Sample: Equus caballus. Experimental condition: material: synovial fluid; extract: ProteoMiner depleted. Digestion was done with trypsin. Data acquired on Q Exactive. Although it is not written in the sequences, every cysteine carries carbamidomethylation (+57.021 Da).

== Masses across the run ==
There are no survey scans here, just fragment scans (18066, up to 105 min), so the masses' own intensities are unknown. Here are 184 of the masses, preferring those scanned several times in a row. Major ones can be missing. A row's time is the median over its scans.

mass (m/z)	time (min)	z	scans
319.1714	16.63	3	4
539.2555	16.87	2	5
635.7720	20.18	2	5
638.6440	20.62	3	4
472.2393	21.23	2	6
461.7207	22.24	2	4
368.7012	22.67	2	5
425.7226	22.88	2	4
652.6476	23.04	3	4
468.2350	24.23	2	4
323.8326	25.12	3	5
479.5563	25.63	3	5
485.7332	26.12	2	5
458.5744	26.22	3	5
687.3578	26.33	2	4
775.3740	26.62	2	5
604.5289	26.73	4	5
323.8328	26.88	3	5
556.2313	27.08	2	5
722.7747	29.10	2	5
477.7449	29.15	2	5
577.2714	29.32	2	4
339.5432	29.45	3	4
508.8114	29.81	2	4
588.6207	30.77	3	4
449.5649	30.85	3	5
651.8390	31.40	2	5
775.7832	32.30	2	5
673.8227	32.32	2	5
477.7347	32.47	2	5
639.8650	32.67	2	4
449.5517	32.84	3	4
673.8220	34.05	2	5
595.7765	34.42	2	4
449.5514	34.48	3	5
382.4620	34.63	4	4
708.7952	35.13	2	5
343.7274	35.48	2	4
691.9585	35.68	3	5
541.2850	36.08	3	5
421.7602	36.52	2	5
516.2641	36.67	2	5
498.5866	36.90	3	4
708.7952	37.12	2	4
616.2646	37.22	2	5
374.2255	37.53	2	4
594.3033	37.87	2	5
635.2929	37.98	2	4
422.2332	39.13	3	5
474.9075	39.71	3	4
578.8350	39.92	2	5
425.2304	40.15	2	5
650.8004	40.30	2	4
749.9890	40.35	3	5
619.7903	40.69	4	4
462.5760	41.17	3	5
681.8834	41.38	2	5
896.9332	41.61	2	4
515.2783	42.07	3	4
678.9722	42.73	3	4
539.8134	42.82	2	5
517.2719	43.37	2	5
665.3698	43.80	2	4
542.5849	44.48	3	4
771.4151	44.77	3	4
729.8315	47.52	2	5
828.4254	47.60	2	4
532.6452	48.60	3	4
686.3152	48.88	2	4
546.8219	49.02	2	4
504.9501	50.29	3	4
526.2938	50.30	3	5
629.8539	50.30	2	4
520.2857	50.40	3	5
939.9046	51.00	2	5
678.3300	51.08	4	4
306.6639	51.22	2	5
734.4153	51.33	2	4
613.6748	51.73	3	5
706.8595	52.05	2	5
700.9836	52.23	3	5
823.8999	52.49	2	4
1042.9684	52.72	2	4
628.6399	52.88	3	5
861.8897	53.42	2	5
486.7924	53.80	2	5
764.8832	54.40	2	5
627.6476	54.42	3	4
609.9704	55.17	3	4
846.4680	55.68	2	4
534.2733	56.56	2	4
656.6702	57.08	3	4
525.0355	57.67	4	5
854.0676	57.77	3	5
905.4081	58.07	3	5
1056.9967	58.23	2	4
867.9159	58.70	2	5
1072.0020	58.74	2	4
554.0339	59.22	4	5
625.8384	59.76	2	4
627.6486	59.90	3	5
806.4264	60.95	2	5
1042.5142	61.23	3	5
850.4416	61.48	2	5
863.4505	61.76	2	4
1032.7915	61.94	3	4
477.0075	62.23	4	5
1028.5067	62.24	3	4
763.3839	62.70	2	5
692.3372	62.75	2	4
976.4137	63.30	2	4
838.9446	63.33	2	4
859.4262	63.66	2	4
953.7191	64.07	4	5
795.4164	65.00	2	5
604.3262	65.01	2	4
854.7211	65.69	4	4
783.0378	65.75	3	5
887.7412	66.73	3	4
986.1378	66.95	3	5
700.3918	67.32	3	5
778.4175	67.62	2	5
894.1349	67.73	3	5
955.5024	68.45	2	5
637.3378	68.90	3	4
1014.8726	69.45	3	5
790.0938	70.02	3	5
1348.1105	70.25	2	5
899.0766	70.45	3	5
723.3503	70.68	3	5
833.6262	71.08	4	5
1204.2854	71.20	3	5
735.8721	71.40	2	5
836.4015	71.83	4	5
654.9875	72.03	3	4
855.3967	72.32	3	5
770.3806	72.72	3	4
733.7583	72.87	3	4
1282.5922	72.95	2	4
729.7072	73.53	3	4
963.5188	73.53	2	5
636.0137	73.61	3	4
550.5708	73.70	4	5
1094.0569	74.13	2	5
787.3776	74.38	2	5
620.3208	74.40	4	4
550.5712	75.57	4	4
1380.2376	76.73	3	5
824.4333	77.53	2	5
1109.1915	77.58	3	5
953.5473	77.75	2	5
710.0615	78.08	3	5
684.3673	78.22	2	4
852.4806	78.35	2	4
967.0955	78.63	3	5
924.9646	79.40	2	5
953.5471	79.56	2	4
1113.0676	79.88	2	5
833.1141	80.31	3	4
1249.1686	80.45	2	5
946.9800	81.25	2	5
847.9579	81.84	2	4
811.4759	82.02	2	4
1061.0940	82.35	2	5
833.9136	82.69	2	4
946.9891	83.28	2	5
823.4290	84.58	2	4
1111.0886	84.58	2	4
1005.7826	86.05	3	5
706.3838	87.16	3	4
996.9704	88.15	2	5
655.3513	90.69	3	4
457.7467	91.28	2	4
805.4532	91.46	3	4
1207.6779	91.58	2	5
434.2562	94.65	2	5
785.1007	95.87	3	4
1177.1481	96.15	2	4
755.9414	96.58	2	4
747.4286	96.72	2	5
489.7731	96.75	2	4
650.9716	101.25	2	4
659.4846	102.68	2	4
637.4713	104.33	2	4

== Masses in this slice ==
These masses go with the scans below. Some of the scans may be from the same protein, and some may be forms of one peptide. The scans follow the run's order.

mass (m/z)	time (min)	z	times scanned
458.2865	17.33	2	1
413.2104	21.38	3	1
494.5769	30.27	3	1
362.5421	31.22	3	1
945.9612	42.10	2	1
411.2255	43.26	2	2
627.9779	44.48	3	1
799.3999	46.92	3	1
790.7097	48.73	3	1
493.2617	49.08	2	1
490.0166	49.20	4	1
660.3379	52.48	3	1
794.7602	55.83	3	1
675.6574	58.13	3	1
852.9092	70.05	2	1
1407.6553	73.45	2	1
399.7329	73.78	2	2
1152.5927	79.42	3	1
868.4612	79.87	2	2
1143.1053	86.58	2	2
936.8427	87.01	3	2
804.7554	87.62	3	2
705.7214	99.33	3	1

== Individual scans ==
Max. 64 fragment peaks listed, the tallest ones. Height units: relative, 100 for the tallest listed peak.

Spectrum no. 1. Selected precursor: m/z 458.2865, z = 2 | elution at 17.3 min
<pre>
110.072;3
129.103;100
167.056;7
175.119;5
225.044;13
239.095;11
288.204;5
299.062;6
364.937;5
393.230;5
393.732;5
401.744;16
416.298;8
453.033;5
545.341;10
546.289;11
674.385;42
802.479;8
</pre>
Peptide matches: {"LKEEIRK": 0.90}
Fragment assignments: y1-H2O (129.103) | y6-NH3^2 (393.230) | y6^2 (401.744) | y3 (416.298) | y4 (545.341) | y5 (674.385) | y6 (802.479)

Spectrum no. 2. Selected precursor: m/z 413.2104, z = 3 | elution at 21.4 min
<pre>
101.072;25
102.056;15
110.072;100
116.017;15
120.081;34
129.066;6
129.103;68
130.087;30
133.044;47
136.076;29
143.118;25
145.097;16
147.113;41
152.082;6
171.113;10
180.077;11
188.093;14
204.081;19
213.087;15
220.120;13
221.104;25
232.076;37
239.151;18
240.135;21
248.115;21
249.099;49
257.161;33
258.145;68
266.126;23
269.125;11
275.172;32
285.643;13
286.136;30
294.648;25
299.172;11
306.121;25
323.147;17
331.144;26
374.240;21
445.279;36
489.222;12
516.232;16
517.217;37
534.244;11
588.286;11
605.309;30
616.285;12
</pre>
Peptide matches: {"QHGPNVCAVQK": 0.99}
Protein: Transforming growth factor-beta-induced protein ig-h3 (TGFBI, F6UMQ4)
Fragment assignments: a1 (101.072) | H immonium (110.072) | y1-H2O (129.103) | y1-NH3 (130.087) | C(cam) immonium (133.044) | AV-CO internal (143.118) | y1 (147.113) | AV internal (171.113) | CA-CO internal (204.081) | CA internal (232.076) | b2-H2O (248.115) | b2-NH3 (249.099) | y2-H2O (257.161) | y2-NH3 (258.145) | b2 (266.126) | GPN internal (269.125) | y2 (275.172) | y5-NH3^2 (294.648) | AVQ internal (299.172) | b3-NH3 (306.121) | b3 (323.147) | VCA internal (331.144) | y3 (374.240) | y4 (445.279) | b5-H2O (516.232) | b5-NH3 (517.217) | b5 (534.244) | y5-NH3 (588.286) | y5 (605.309) | b6-NH3 (616.285)

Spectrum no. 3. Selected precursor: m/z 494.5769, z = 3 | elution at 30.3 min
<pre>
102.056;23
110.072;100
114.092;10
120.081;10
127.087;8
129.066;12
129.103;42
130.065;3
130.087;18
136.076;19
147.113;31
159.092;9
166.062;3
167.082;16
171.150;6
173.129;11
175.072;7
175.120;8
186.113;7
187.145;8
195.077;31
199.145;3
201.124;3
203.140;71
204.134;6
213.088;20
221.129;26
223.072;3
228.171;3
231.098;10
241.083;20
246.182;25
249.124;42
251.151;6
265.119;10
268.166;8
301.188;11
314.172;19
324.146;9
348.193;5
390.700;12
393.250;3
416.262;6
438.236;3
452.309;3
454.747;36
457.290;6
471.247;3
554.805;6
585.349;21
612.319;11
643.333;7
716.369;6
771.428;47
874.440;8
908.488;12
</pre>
Peptide matches: {"EEDSIHWQRPGK": 0.99}
Protein: Pregnancy zone protein (LOC100061763, F6REX3)
Fragment assignments: a1 (102.056) | H immonium (110.072) | y1-H2O (129.103) | y1-NH3 (130.087) | y1 (147.113) | W immonium (159.092) | SI-CO internal (173.129) | SI internal (201.124) | y2 (204.134) | a2 (231.098) | b2-H2O (241.083) | IH internal (251.151) | y3 (301.188) | HW internal (324.146) | y7^2 (454.747) | y4 (457.290) | WQR internal (471.247) | y9^2 (554.805) | y5 (585.349) | y10^2 (612.319) | y6 (771.428) | y7 (908.488)

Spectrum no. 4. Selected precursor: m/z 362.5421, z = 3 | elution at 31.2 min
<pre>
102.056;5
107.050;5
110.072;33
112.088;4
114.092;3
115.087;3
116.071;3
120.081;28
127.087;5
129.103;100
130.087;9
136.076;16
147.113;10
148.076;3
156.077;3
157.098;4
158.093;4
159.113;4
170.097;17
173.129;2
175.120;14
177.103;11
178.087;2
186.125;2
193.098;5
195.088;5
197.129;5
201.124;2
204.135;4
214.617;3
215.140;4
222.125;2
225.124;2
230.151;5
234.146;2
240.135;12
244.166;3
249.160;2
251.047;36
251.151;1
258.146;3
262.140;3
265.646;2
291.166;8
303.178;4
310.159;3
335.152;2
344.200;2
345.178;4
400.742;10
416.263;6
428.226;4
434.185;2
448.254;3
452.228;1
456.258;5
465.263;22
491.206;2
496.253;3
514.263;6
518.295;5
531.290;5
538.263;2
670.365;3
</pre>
Peptide matches: {"GVELRDIQR": 0.99}
Protein: Complement component C9 (C9, P48770)
Fragment assignments: E immonium (102.056) | R-NH3 immonium (112.088) | a2 (129.103) | b2 (157.098) | y1-NH3 (158.093) | y1 (175.120) | a3 (258.146) | y2 (303.178) | y5^2 (344.200) | y6^2 (400.742) | y3 (416.263) | y7^2 (465.263) | y4-NH3 (514.263) | y4 (531.290) | y5-NH3 (670.365)

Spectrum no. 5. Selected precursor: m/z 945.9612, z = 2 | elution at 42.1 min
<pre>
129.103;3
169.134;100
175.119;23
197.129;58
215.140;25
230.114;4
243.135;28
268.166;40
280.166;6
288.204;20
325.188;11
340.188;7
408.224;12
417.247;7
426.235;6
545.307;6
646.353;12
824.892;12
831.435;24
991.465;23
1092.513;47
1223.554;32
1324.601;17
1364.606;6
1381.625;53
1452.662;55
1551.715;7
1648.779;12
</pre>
Peptide matches: {"LEPVAGTMTCGQTQEIR": 0.99}
Protein: Pregnancy zone protein (LOC100061763, F6REX3)
Fragment assignments: PV-CO internal (169.134) | y1 (175.119) | PV internal (197.129) | a2 (215.140) | QT internal (230.114) | b2 (243.135) | PVA internal (268.166) | y2 (288.204) | PVAG internal (325.188) | b3 (340.188) | y3 (417.247) | PVAGT internal (426.235) | y4 (545.307) | y5 (646.353) | y15^2 (824.892) | y7 (831.435) | y8 (991.465) | y9 (1092.513) | y10 (1223.554) | y11 (1324.601) | y12-NH3 (1364.606) | y12 (1381.625) | y13 (1452.662) | y15 (1648.779)

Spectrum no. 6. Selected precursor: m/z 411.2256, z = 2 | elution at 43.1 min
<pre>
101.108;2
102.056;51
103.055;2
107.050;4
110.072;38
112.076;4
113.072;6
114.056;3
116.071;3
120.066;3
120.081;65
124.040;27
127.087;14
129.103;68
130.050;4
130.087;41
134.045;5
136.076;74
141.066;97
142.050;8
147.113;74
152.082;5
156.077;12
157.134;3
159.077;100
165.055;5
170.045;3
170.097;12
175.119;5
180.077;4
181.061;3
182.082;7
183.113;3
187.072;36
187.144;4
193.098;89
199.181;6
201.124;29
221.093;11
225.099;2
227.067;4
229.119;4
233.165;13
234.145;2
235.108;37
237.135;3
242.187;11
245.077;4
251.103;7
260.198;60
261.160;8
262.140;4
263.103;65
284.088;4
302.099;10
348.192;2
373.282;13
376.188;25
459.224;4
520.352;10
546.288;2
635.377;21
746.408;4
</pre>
Peptide matches: {"GEDFILK": 0.99}
Protein: Pregnancy zone protein (LOC100061763, F6REX3)
Fragment assignments: K immonium (101.108) | E immonium (102.056) | F immonium (120.081) | y1-H2O (129.103) | y1-NH3 (130.087) | y1 (147.113) | a2 (159.077) | b2 (187.072) | y2-H2O (242.187) | y2 (260.198) | b3-H2O (284.088) | b3 (302.099) | y3 (373.282) | DFI internal (376.188) | y4 (520.352) | y5 (635.377) | y6-H2O (746.408)

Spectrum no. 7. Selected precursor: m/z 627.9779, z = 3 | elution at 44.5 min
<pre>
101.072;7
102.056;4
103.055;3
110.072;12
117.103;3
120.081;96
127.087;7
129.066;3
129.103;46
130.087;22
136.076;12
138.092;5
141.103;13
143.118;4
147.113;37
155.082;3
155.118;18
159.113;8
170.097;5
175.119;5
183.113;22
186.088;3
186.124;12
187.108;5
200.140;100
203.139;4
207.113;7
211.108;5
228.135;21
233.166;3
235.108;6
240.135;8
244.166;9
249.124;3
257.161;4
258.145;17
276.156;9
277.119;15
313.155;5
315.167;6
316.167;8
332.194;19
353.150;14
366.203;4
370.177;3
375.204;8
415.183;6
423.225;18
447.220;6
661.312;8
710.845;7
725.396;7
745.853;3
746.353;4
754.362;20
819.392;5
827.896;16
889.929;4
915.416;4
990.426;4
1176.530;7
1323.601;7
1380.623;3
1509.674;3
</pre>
Peptide matches: {"NLFSVSYRGPANEDGQK": 0.99}
Protein: Pregnancy zone protein (LOC100061763, F6REX3)
Fragment assignments: Q immonium (101.072) | E immonium (102.056) | F immonium (120.081) | GP-CO internal (127.087) | y1-H2O (129.103) | y1-NH3 (130.087) | Y immonium (136.076) | y2^2 (138.092) | y1 (147.113) | GP internal (155.082) | SV-CO internal (159.113) | AN internal (186.088) | SV internal (187.108) | a2 (200.140) | FS-CO internal (207.113) | b2-NH3 (211.108) | b2 (228.135) | FS internal (235.108) | y2-H2O (257.161) | y2-NH3 (258.145) | y3-NH3 (315.167) | y3 (332.194) | b3 (375.204) | y4 (447.220) | y12^2 (661.312) | y13^2 (710.845) | y14-NH3^2 (745.853) | y14-NH3^2 isotope (746.353) | y14^2 (754.362) | y15^2 (827.896) | y9 (915.416)

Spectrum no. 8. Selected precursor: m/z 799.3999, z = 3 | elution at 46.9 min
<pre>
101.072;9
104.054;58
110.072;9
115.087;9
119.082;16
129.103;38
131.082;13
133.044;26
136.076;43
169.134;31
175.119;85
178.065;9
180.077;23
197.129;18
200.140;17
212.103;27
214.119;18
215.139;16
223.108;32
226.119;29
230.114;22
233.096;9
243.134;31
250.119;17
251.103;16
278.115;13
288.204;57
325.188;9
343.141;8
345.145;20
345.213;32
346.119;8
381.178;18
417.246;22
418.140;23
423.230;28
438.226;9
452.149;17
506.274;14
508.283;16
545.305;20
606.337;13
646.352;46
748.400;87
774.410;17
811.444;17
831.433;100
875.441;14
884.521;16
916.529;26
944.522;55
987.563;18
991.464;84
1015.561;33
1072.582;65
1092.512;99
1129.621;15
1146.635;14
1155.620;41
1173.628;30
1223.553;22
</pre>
Against scan 5, the neutral mass is about 505.27 Da heavier. The peaks in common include scan 5's y2, y3, y4, y5, y7, y8, y9 and y10. Moved by the same mass: scan 5's b2 to 748.400 (b6 here).
Peptide matches: {"SYVRLEPVAGTMTCGQTQEIR": 0.99}
Protein: Pregnancy zone protein (LOC100061763, F6REX3)
Fragment assignments: Q immonium (101.072) | M immonium (104.054) | C(cam) immonium (133.044) | Y immonium (136.076) | PV-CO internal (169.134) | y1 (175.119) | PV internal (197.129) | QT-H2O internal (212.103) | LE-CO internal (215.139) | a2 (223.108) | QT internal (230.114) | b2-H2O (233.096) | LE internal (243.134) | b2 (251.103) | y2 (288.204) | PVAG internal (325.188) | CGQ internal (346.119) | y3 (417.246) | b7^2 (423.230) | b4 (506.274) | b9^2 (508.283) | y4 (545.305) | y5 (646.352) | b6 (748.400) | y6 (774.410) | y7 (831.433) | a8 (916.529) | b8 (944.522) | a9 (987.563) | y8 (991.464) | b9 (1015.561) | b10 (1072.582) | y9 (1092.512) | b11-H2O (1155.620) | b11 (1173.628) | y10 (1223.553)

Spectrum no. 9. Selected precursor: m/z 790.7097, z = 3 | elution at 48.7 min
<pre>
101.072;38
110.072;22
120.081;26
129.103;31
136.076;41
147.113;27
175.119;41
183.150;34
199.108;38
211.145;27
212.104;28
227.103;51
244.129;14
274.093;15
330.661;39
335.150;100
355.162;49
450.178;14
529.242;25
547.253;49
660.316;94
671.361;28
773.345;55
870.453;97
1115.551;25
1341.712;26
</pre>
Peptide matches: {"TPNYAPEPEQQSGTPLPIDCR": 0.90}
Protein: Complement component C9 (C9, P48770)
Fragment assignments: Q immonium (101.072) | Y immonium (136.076) | y1 (175.119) | PL-CO internal (183.150) | b2 (199.108) | PL internal (211.145) | PN internal (212.104) | PE internal (227.103) | y5^2 (330.661) | y2 (335.150) | PEQ internal (355.162) | y3 (450.178) | b5-H2O (529.242) | b5 (547.253) | y5 (660.316) | b7 (773.345) | y7 (870.453) | y10 (1115.551)

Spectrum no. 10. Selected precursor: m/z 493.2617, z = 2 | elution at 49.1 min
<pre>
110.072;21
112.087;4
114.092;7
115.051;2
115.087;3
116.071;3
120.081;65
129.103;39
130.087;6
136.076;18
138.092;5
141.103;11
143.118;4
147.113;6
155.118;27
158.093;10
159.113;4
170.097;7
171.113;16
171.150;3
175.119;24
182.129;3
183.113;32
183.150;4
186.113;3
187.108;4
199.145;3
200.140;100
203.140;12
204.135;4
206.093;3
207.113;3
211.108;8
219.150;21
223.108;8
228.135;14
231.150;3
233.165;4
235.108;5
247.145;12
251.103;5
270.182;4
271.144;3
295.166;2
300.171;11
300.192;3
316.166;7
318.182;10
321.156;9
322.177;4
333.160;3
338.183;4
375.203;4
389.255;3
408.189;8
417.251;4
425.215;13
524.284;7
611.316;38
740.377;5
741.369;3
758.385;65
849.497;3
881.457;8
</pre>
Peptide matches: {"NLFSVSYR": 0.99}
Protein: Pregnancy zone protein (LOC100061763, F6REX3)
Fragment assignments: R-NH3 immonium (112.087) | F immonium (120.081) | Y immonium (136.076) | y1-NH3 (158.093) | SV-CO internal (159.113) | y1 (175.119) | SV internal (187.108) | a2 (200.140) | FS-CO internal (207.113) | b2-NH3 (211.108) | SY-CO internal (223.108) | b2 (228.135) | FS internal (235.108) | SY internal (251.103) | y2-NH3 (321.156) | y2 (338.183) | b3 (375.203) | y3-NH3 (408.189) | y3 (425.215) | y4 (524.284) | y5 (611.316) | y6-H2O (740.377) | y6 (758.385)

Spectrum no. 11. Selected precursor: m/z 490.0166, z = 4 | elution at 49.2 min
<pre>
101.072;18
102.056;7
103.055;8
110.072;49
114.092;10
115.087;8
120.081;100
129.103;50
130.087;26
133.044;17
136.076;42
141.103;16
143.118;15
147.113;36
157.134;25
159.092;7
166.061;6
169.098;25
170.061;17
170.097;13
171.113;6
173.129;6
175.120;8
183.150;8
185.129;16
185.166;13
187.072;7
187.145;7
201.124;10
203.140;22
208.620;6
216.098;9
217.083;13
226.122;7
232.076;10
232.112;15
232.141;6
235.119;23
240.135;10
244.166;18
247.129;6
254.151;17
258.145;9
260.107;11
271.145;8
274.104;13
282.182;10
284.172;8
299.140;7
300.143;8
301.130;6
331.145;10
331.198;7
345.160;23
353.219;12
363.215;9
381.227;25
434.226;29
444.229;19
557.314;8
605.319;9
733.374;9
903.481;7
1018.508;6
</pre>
Peptide matches: {"IACVLPALTDGIQSHPHK": 0.99}
Protein: Complement component C7 (C7, A0A9L0TLN0)
Fragment assignments: Q immonium (101.072) | H immonium (110.072) | y1-H2O (129.103) | y1-NH3 (130.087) | C(cam) immonium (133.044) | y1 (147.113) | a2 (157.134) | b2 (185.129) | TDG internal (274.104) | LPA internal (282.182) | y2 (284.172) | ACV internal (331.145) | b3 (345.160) | y3-H2O (363.215) | y3 (381.227) | b4 (444.229) | b5 (557.314) | y5 (605.319) | y6 (733.374) | y8 (903.481) | y9 (1018.508)

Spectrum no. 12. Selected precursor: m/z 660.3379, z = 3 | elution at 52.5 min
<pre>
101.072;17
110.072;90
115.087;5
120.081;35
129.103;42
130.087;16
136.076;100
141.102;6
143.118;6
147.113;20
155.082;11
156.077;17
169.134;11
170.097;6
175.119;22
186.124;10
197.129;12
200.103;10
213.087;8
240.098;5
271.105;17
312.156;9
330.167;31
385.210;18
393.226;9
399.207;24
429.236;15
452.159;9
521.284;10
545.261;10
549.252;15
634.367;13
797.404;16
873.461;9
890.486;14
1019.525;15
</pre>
Peptide matches: {"NFRIEHYEQQIQAFR": 0.99}
Protein: Complement component C9 (C9, P48770)
Fragment assignments: Q immonium (101.072) | H immonium (110.072) | F immonium (120.081) | Y immonium (136.076) | y1 (175.119) | QA internal (200.103) | y3 (393.226) | b6^2 (399.207) | y4 (521.284) | b8^2 (545.261) | y5 (634.367) | b6 (797.404) | y7-NH3 (873.461) | y7 (890.486) | y8 (1019.525)

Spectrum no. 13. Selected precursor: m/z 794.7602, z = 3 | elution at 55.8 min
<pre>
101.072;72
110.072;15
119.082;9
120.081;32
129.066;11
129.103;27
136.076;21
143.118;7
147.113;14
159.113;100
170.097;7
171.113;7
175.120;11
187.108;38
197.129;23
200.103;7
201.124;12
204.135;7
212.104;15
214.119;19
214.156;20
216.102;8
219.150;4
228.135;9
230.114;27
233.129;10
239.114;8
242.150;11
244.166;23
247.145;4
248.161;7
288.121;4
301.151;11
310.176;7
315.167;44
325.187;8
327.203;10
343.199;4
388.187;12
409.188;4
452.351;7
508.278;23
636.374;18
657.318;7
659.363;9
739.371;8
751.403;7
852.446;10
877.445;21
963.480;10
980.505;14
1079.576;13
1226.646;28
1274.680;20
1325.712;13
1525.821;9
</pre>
Peptide matches: {"SVQITQAESLVFVQTDKPTYK": 0.99}
Protein: Pregnancy zone protein (LOC100061763, F6REX3)
Fragment assignments: Q immonium (101.072) | F immonium (120.081) | y1-H2O (129.103) | Y immonium (136.076) | y1 (147.113) | a2 (159.113) | b2 (187.108) | QA internal (200.103) | SL internal (201.124) | TQ-H2O internal (212.104) | QI-CO internal (214.156) | VF-CO internal (219.150) | VQ internal (228.135) | TQ internal (230.114) | QI internal (242.150) | VF internal (247.145) | AES internal (288.121) | TQA internal (301.151) | y2 (310.176) | b3 (315.167) | QIT-H2O internal (325.187) | KPT internal (327.203) | QIT internal (343.199) | y4 (508.278) | y5 (636.374) | y6 (751.403) | y7 (852.446) | y8-NH3 (963.480) | y8 (980.505) | y9 (1079.576) | y10 (1226.646) | y11 (1325.712) | y13 (1525.821)

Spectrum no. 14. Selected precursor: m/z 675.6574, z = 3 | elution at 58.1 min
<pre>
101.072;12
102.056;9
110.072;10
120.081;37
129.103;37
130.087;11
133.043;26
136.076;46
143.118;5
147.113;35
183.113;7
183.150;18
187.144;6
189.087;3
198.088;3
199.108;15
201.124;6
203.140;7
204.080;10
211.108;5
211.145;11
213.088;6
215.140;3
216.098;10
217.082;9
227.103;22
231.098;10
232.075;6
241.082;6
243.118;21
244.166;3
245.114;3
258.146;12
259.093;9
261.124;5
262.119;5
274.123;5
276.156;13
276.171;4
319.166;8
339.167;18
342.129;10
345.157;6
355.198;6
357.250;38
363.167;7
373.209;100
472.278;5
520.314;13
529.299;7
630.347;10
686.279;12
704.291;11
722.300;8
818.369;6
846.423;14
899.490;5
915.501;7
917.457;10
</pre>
Peptide matches: {"EETFNTLLCASETGVPEK": 0.99}
Protein: Pregnancy zone protein (LOC100061763, F6REX3)
Fragment assignments: a1 (102.056) | F immonium (120.081) | y1-H2O (129.103) | y1-NH3 (130.087) | C(cam) immonium (133.043) | y1 (147.113) | TL-CO internal (187.144) | SE-CO internal (189.087) | NT-H2O internal (198.088) | PE-CO internal (199.108) | CA-CO internal (204.080) | TL internal (215.140) | NT internal (216.098) | SE internal (217.082) | PE internal (227.103) | a2 (231.098) | CA internal (232.075) | b2-H2O (241.082) | y2-H2O (258.146) | b2 (259.093) | FN internal (262.119) | LC internal (274.123) | y2 (276.156) | b3-H2O (342.129) | LCA internal (345.157) | y3-H2O (355.198) | TFN internal (363.167) | y3 (373.209) | y4 (472.278) | y5 (529.299) | y6 (630.347) | b6-H2O (704.291) | b6 (722.300) | y8 (846.423) | y9 (917.457)

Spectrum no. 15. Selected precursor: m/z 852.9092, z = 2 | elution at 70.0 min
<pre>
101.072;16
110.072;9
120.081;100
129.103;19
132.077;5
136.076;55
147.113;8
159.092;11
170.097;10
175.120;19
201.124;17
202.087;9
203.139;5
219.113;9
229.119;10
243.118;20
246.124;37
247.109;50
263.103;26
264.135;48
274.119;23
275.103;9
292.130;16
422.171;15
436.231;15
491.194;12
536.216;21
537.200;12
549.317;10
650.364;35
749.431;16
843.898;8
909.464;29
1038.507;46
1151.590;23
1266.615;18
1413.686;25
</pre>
Peptide matches: {"QYFDIECVTLNFR": 0.99}
Protein: Serpin family A member 10 (SERPINA10, A0A5F5Q4D2)
Fragment assignments: a1 (101.072) | F immonium (120.081) | Y immonium (136.076) | y1 (175.120) | VT internal (201.124) | DI internal (229.119) | FD internal (263.103) | a2 (264.135) | b2-H2O (274.119) | b2-NH3 (275.103) | b2 (292.130) | b3-NH3 (422.171) | y3 (436.231) | b4-H2O (536.216) | b4-NH3 (537.200) | y4 (549.317) | y5 (650.364) | y6 (749.431) | precursor-H2O^2 (843.898) | y7 (909.464) | y8 (1038.507) | y9 (1151.590) | y10 (1266.615) | y11 (1413.686)

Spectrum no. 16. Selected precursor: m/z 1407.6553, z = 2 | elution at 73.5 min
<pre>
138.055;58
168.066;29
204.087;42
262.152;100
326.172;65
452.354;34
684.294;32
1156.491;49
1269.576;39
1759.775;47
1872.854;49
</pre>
Peptide matches: {"NAPLDSNMVIFDEVITNQEGSYDSR": 0.90}
Protein: Complement C1q subcomponent subunit A (C1QA, A0A9L0RPF6)
Fragment assignments: y2 (262.152) | PLD internal (326.172) | y6 (684.294) | y10 (1156.491) | y11 (1269.576) | y15 (1759.775) | y16 (1872.854)

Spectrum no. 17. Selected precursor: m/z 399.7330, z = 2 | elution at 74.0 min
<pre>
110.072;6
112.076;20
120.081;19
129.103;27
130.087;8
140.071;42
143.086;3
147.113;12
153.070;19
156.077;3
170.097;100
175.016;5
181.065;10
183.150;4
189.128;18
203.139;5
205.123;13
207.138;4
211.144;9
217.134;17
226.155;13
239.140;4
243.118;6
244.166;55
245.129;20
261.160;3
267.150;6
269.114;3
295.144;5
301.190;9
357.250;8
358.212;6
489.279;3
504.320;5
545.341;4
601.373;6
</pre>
Peptide matches: no reliable match

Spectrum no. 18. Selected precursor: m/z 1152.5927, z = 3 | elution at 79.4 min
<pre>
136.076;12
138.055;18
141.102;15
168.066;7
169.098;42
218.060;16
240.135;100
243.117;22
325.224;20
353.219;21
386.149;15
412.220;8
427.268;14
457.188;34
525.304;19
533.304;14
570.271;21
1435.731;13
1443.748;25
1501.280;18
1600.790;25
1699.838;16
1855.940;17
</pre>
Peptide matches: {"GCPAALPLSNLYETLGVVGSTTTQLYTDRTEK": 0.90}
Protein: Transforming growth factor-beta-induced protein ig-h3 (TGFBI, F6UMQ4)
Fragment assignments: Y immonium (136.076) | b2 (218.060) | PAA internal (240.135) | PAAL internal (353.219) | b4 (386.149) | PLSN internal (412.220) | b5 (457.188) | PLSNL internal (525.304) | y4 (533.304) | b6 (570.271) | y26^2 (1443.748) | b15 (1600.790) | y15 (1699.838) | b18 (1855.940)

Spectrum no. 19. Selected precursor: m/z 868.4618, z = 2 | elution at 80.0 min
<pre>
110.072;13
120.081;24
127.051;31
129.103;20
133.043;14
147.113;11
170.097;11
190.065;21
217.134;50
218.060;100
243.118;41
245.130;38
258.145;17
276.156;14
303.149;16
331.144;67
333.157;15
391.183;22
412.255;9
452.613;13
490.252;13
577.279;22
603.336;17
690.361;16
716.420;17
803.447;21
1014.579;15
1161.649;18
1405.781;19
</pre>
Peptide matches: {"CGLPFFGQILLVDEK": 0.99}
Protein: Pregnancy zone protein (LOC100061763, F6REX3)
Fragment assignments: F immonium (120.081) | y1-H2O (129.103) | a1 (133.043) | y1 (147.113) | a2 (190.065) | PF-CO internal (217.134) | b2 (218.060) | PF internal (245.130) | y2-H2O (258.145) | y2 (276.156) | a3 (303.149) | b3 (331.144) | FGQ internal (333.157) | y3 (391.183) | GQIL internal (412.255) | y4 (490.252) | PFFGQ internal (577.279) | y5 (603.336) | PFFGQI internal (690.361) | y6 (716.420) | y9 (1014.579) | y10 (1161.649) | y12 (1405.781)

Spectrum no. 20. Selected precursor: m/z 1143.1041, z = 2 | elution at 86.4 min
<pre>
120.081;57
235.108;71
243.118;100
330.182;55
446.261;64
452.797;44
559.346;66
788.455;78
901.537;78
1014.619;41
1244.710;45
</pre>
Peptide matches: {"FSISSNYELETILTQLGIEK": 0.90}
Protein: Serpin family A member 3 (SERPINA3, F6ZLR1)
Fragment assignments: F immonium (120.081) | b2 (235.108) | b3-H2O (330.182) | y4 (446.261) | y5 (559.346) | y7 (788.455) | y8 (901.537) | y9 (1014.619) | y11 (1244.710)

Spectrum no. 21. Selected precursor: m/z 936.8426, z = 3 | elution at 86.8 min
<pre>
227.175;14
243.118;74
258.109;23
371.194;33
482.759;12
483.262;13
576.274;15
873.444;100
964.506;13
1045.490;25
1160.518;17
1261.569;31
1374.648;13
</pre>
Peptide matches: {"QELLPAGSVSLIILLTDGDPTVGETNR": 0.90}
Protein: Inter-alpha-trypsin inhibitor heavy chain 4 (ITIH4, A0A3Q2H3F6)
Fragment assignments: LL internal (227.175) | b2 (258.109) | b3 (371.194) | y5 (576.274) | y8 (873.444) | b10-H2O (964.506) | y10 (1045.490) | y11 (1160.518) | y12 (1261.569) | y13 (1374.648)

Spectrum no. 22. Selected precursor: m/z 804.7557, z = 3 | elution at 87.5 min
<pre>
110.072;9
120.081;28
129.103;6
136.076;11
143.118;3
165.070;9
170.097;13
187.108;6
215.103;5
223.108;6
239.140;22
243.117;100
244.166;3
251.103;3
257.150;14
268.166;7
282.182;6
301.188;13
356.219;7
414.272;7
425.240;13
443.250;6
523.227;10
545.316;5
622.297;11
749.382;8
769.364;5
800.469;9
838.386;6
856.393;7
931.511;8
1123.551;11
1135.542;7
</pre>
Peptide matches: {"HDGNVVFSPLGLSSAMAALMLGPK": 0.90}
Protein: Serpin family A member 10 (SERPINA10, A0A5F5Q4D2)
Fragment assignments: H immonium (110.072) | F immonium (120.081) | y1-H2O (129.103) | y2 (244.166) | PLG internal (268.166) | y3 (301.188) | y4 (414.272) | b5 (523.227) | y5 (545.316) | b6 (622.297) | b7 (769.364) | y8 (800.469) | b8-H2O (838.386) | b8 (856.393) | y9 (931.511) | b11 (1123.551)

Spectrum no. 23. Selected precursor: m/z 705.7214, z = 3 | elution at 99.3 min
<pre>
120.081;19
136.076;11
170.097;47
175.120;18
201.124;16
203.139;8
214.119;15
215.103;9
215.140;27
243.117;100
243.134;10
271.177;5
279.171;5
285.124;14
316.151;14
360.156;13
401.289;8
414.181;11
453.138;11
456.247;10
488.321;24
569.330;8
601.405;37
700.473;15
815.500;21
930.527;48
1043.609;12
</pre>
Peptide matches: {"EIVNIMDGSLIDDVISLIR": 0.99}
Protein: Complement component C9 (C9, P48770)
Fragment assignments: y1 (175.120) | SL internal (201.124) | VN internal (214.119) | DV internal (215.103) | a2 (215.140) | b2 (243.134) | y2-NH3 (271.177) | y3 (401.289) | b4 (456.247) | y4 (488.321) | b5 (569.330) | y5 (601.405) | y6 (700.473) | y7 (815.500) | y8 (930.527) | y9 (1043.609)

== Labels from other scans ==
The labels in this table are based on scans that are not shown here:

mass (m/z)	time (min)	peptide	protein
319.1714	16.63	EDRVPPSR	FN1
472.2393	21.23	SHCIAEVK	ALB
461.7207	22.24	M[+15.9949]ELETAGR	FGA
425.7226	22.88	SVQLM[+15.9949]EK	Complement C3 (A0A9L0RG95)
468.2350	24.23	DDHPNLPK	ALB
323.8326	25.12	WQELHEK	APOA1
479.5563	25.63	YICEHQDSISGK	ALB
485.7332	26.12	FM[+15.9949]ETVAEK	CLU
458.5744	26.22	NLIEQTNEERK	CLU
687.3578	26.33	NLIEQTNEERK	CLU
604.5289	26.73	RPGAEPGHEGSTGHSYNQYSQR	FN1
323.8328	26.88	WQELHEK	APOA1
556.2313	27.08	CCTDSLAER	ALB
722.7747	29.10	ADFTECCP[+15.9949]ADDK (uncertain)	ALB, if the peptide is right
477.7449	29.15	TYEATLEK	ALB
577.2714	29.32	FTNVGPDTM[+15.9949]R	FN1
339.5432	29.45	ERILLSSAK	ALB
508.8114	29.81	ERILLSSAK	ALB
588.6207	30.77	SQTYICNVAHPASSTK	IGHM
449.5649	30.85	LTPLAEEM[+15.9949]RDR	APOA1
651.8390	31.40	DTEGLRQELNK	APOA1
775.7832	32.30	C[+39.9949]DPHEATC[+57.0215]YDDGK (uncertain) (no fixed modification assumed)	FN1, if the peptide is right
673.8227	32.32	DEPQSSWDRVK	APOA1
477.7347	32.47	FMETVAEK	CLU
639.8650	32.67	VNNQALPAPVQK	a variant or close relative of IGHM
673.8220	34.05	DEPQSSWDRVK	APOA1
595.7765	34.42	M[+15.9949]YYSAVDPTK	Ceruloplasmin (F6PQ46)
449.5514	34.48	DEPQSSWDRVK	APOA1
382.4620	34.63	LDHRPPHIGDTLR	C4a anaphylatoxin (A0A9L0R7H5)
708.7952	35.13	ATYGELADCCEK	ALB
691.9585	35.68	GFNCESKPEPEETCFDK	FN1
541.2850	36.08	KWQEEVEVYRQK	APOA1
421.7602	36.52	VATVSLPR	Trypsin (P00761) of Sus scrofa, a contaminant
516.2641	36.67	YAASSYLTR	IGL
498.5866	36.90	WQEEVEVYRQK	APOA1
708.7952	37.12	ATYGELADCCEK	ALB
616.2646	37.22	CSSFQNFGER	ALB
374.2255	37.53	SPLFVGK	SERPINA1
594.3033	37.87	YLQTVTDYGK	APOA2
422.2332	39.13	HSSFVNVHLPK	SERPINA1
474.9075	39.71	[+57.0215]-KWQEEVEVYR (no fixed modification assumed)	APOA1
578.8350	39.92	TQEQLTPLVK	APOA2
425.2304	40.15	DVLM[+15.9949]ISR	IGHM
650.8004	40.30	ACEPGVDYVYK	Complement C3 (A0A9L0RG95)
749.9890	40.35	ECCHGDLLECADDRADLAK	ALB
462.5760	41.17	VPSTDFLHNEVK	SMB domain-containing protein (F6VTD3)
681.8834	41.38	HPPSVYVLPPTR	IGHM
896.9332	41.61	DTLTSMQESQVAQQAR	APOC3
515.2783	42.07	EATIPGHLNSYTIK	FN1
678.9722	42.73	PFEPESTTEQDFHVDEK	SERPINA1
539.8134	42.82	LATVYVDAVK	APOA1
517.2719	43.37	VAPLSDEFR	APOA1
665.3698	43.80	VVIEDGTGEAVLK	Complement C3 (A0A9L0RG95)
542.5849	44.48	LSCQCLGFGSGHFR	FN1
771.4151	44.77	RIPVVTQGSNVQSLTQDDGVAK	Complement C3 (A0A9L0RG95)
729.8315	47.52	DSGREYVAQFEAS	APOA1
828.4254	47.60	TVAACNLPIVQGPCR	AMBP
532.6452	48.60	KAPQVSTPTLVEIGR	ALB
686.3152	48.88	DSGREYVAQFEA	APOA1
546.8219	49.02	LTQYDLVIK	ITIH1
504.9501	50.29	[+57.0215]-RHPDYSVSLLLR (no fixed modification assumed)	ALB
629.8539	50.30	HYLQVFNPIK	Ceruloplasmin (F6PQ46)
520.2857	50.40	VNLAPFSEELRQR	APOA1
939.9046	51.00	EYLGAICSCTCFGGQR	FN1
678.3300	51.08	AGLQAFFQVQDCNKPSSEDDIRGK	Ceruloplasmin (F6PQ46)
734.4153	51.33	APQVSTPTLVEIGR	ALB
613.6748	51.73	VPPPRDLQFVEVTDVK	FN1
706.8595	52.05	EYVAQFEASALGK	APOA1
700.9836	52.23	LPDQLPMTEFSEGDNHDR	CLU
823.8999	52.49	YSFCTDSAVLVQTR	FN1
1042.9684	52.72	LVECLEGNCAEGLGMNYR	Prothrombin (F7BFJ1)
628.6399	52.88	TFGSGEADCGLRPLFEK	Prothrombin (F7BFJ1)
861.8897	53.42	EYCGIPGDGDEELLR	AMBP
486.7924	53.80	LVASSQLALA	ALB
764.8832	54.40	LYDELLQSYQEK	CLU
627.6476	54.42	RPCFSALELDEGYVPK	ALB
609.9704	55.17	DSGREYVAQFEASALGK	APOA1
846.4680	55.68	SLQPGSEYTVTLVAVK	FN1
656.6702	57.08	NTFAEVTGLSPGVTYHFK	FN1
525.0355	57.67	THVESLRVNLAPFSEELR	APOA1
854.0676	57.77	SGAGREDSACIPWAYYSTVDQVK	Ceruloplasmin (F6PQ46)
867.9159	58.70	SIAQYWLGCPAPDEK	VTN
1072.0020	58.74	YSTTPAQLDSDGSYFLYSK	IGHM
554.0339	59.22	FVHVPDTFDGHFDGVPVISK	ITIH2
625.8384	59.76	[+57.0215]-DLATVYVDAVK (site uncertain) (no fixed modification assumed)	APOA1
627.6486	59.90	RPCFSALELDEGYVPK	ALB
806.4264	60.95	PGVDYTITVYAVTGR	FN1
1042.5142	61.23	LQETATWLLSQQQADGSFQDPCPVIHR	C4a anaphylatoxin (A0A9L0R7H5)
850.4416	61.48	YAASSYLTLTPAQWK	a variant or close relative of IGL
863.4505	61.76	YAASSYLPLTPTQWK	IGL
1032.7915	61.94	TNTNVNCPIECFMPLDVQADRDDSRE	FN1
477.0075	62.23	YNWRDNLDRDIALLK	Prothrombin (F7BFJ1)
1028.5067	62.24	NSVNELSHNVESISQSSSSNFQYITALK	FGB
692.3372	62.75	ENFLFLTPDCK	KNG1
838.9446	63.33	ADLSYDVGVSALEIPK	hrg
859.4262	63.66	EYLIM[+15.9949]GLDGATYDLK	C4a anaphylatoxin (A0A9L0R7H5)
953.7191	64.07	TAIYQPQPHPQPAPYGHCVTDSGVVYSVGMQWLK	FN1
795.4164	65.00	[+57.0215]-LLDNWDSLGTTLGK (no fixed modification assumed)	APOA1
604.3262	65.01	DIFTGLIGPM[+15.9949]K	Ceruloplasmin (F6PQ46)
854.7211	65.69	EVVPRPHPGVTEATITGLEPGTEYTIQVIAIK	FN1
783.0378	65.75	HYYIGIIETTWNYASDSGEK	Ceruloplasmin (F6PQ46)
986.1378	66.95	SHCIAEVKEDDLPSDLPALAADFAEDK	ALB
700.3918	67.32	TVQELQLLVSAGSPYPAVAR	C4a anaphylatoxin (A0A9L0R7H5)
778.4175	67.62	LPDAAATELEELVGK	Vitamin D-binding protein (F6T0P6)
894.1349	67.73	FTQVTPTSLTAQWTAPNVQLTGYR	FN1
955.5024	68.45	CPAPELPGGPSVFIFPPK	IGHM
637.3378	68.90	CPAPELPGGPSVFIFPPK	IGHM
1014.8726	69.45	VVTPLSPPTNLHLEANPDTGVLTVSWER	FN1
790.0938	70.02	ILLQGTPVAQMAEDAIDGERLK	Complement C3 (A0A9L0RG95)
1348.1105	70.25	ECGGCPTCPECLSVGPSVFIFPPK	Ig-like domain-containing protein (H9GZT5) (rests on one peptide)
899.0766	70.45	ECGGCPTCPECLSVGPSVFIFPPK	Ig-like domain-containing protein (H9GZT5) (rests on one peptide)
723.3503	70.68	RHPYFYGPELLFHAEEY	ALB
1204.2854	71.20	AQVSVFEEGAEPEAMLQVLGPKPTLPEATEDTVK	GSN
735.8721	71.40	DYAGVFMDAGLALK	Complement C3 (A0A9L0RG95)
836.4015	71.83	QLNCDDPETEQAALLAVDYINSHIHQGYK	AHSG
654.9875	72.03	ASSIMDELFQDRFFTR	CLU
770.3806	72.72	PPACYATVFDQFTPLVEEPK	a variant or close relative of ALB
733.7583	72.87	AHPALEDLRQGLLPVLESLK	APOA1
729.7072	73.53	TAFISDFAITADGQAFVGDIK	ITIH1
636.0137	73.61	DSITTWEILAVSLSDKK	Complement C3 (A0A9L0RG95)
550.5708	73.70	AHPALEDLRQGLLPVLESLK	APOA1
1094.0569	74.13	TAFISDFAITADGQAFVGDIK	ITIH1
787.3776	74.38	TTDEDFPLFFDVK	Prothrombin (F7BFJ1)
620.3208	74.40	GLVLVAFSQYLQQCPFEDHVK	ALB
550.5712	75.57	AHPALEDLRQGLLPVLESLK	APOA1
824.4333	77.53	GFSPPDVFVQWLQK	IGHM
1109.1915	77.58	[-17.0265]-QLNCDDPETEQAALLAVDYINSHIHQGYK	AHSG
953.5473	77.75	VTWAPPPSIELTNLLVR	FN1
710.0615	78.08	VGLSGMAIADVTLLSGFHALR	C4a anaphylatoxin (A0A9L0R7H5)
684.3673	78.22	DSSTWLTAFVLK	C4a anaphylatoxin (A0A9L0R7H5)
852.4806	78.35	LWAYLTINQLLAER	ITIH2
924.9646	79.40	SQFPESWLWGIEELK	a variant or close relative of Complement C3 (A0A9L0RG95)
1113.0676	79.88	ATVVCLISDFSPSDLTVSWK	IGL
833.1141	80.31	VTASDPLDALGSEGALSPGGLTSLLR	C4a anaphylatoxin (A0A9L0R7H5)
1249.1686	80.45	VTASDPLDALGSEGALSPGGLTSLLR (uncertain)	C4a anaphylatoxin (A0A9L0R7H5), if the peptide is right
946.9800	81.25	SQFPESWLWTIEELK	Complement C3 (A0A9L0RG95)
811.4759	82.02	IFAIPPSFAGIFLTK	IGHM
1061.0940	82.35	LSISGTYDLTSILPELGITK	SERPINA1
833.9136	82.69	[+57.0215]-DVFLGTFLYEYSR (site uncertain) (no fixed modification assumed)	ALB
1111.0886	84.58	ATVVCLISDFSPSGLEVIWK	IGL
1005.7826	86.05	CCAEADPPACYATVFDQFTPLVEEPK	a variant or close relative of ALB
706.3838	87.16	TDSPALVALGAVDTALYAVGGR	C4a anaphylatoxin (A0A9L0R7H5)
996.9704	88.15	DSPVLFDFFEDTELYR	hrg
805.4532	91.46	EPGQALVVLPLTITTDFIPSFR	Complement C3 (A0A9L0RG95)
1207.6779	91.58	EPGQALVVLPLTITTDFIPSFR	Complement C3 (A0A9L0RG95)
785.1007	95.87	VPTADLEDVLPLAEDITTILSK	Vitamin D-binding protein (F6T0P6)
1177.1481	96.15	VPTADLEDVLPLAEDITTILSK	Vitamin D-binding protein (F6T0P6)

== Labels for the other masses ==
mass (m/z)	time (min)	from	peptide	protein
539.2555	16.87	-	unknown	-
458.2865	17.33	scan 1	LKEEIRK	-
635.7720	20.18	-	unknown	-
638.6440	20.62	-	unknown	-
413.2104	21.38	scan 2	QHGPNVCAVQK	TGFBI
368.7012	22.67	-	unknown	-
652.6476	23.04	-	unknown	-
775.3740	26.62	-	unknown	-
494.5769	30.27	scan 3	EEDSIHWQRPGK	Pregnancy zone protein (F6REX3)
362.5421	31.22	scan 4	GVELRDIQR	C9
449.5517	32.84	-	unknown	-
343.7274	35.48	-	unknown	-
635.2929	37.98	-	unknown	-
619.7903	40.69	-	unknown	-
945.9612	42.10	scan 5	LEPVAGTMTCGQTQEIR	Pregnancy zone protein (F6REX3)
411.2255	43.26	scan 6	GEDFILK	Pregnancy zone protein (F6REX3)
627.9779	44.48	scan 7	NLFSVSYRGPANEDGQK	Pregnancy zone protein (F6REX3)
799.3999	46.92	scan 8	SYVRLEPVAGTMTCGQTQEIR	Pregnancy zone protein (F6REX3)
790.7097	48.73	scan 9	TPNYAPEPEQQSGTPLPIDCR	C9
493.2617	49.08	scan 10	NLFSVSYR	Pregnancy zone protein (F6REX3)
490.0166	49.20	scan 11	IACVLPALTDGIQSHPHK	Complement component C7 (A0A9L0TLN0)
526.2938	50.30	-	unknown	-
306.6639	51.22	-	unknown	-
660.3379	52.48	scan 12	NFRIEHYEQQIQAFR	C9
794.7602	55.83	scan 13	SVQITQAESLVFVQTDKPTYK	Pregnancy zone protein (F6REX3)
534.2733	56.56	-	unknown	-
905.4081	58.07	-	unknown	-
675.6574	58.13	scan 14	EETFNTLLCASETGVPEK	Pregnancy zone protein (F6REX3)
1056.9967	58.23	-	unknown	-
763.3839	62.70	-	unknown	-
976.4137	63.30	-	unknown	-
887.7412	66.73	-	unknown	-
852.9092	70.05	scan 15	QYFDIECVTLNFR	SERPINA10
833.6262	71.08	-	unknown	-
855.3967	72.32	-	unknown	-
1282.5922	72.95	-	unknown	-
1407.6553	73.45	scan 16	NAPLDSNMVIFDEVITNQEGSYDSR	C1QA
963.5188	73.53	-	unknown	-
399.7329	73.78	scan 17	unknown	-
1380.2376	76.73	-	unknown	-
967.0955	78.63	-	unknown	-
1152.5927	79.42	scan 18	GCPAALPLSNLYETLGVVGSTTTQLYTDRTEK	TGFBI
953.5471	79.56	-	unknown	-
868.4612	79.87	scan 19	CGLPFFGQILLVDEK	Pregnancy zone protein (F6REX3)
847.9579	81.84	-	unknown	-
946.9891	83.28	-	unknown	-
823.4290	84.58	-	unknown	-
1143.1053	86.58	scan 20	FSISSNYELETILTQLGIEK	SERPINA3
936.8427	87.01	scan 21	QELLPAGSVSLIILLTDGDPTVGETNR	ITIH4
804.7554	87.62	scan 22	HDGNVVFSPLGLSSAMAALMLGPK	SERPINA10
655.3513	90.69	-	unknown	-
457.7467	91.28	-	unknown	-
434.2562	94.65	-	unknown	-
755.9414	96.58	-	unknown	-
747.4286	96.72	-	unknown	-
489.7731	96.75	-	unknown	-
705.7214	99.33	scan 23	EIVNIMDGSLIDDVISLIR	C9
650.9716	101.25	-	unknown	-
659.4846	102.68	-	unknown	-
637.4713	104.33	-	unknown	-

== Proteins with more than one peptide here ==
- Scans 2 and 18: 2 peptides of Transforming growth factor-beta-induced protein ig-h3 (TGFBI, F6UMQ4). These scans cover residues 43-53 and 96-127 of its 734 residues.
- Scans 3, 5, 6, 7, 8, 10, 13, 14 and 19: 9 peptides of Pregnancy zone protein (LOC100061763, F6REX3). These scans cover residues 116-136, 359-373, 455-475, 624-640, 811-817, 919-936 and 1182-1193 of its 1477 residues.
- Scans 4, 9, 12 and 23: 4 peptides of Complement component C9 (C9, P48770). These scans cover residues 24-44, 211-225, 371-379 and 411-429 of its 547 residues.
- Scans 15 and 22: 2 peptides of Serpin family A member 10 (SERPINA10, A0A5F5Q4D2). These scans cover residues 126-149 and 216-228 of its 476 residues.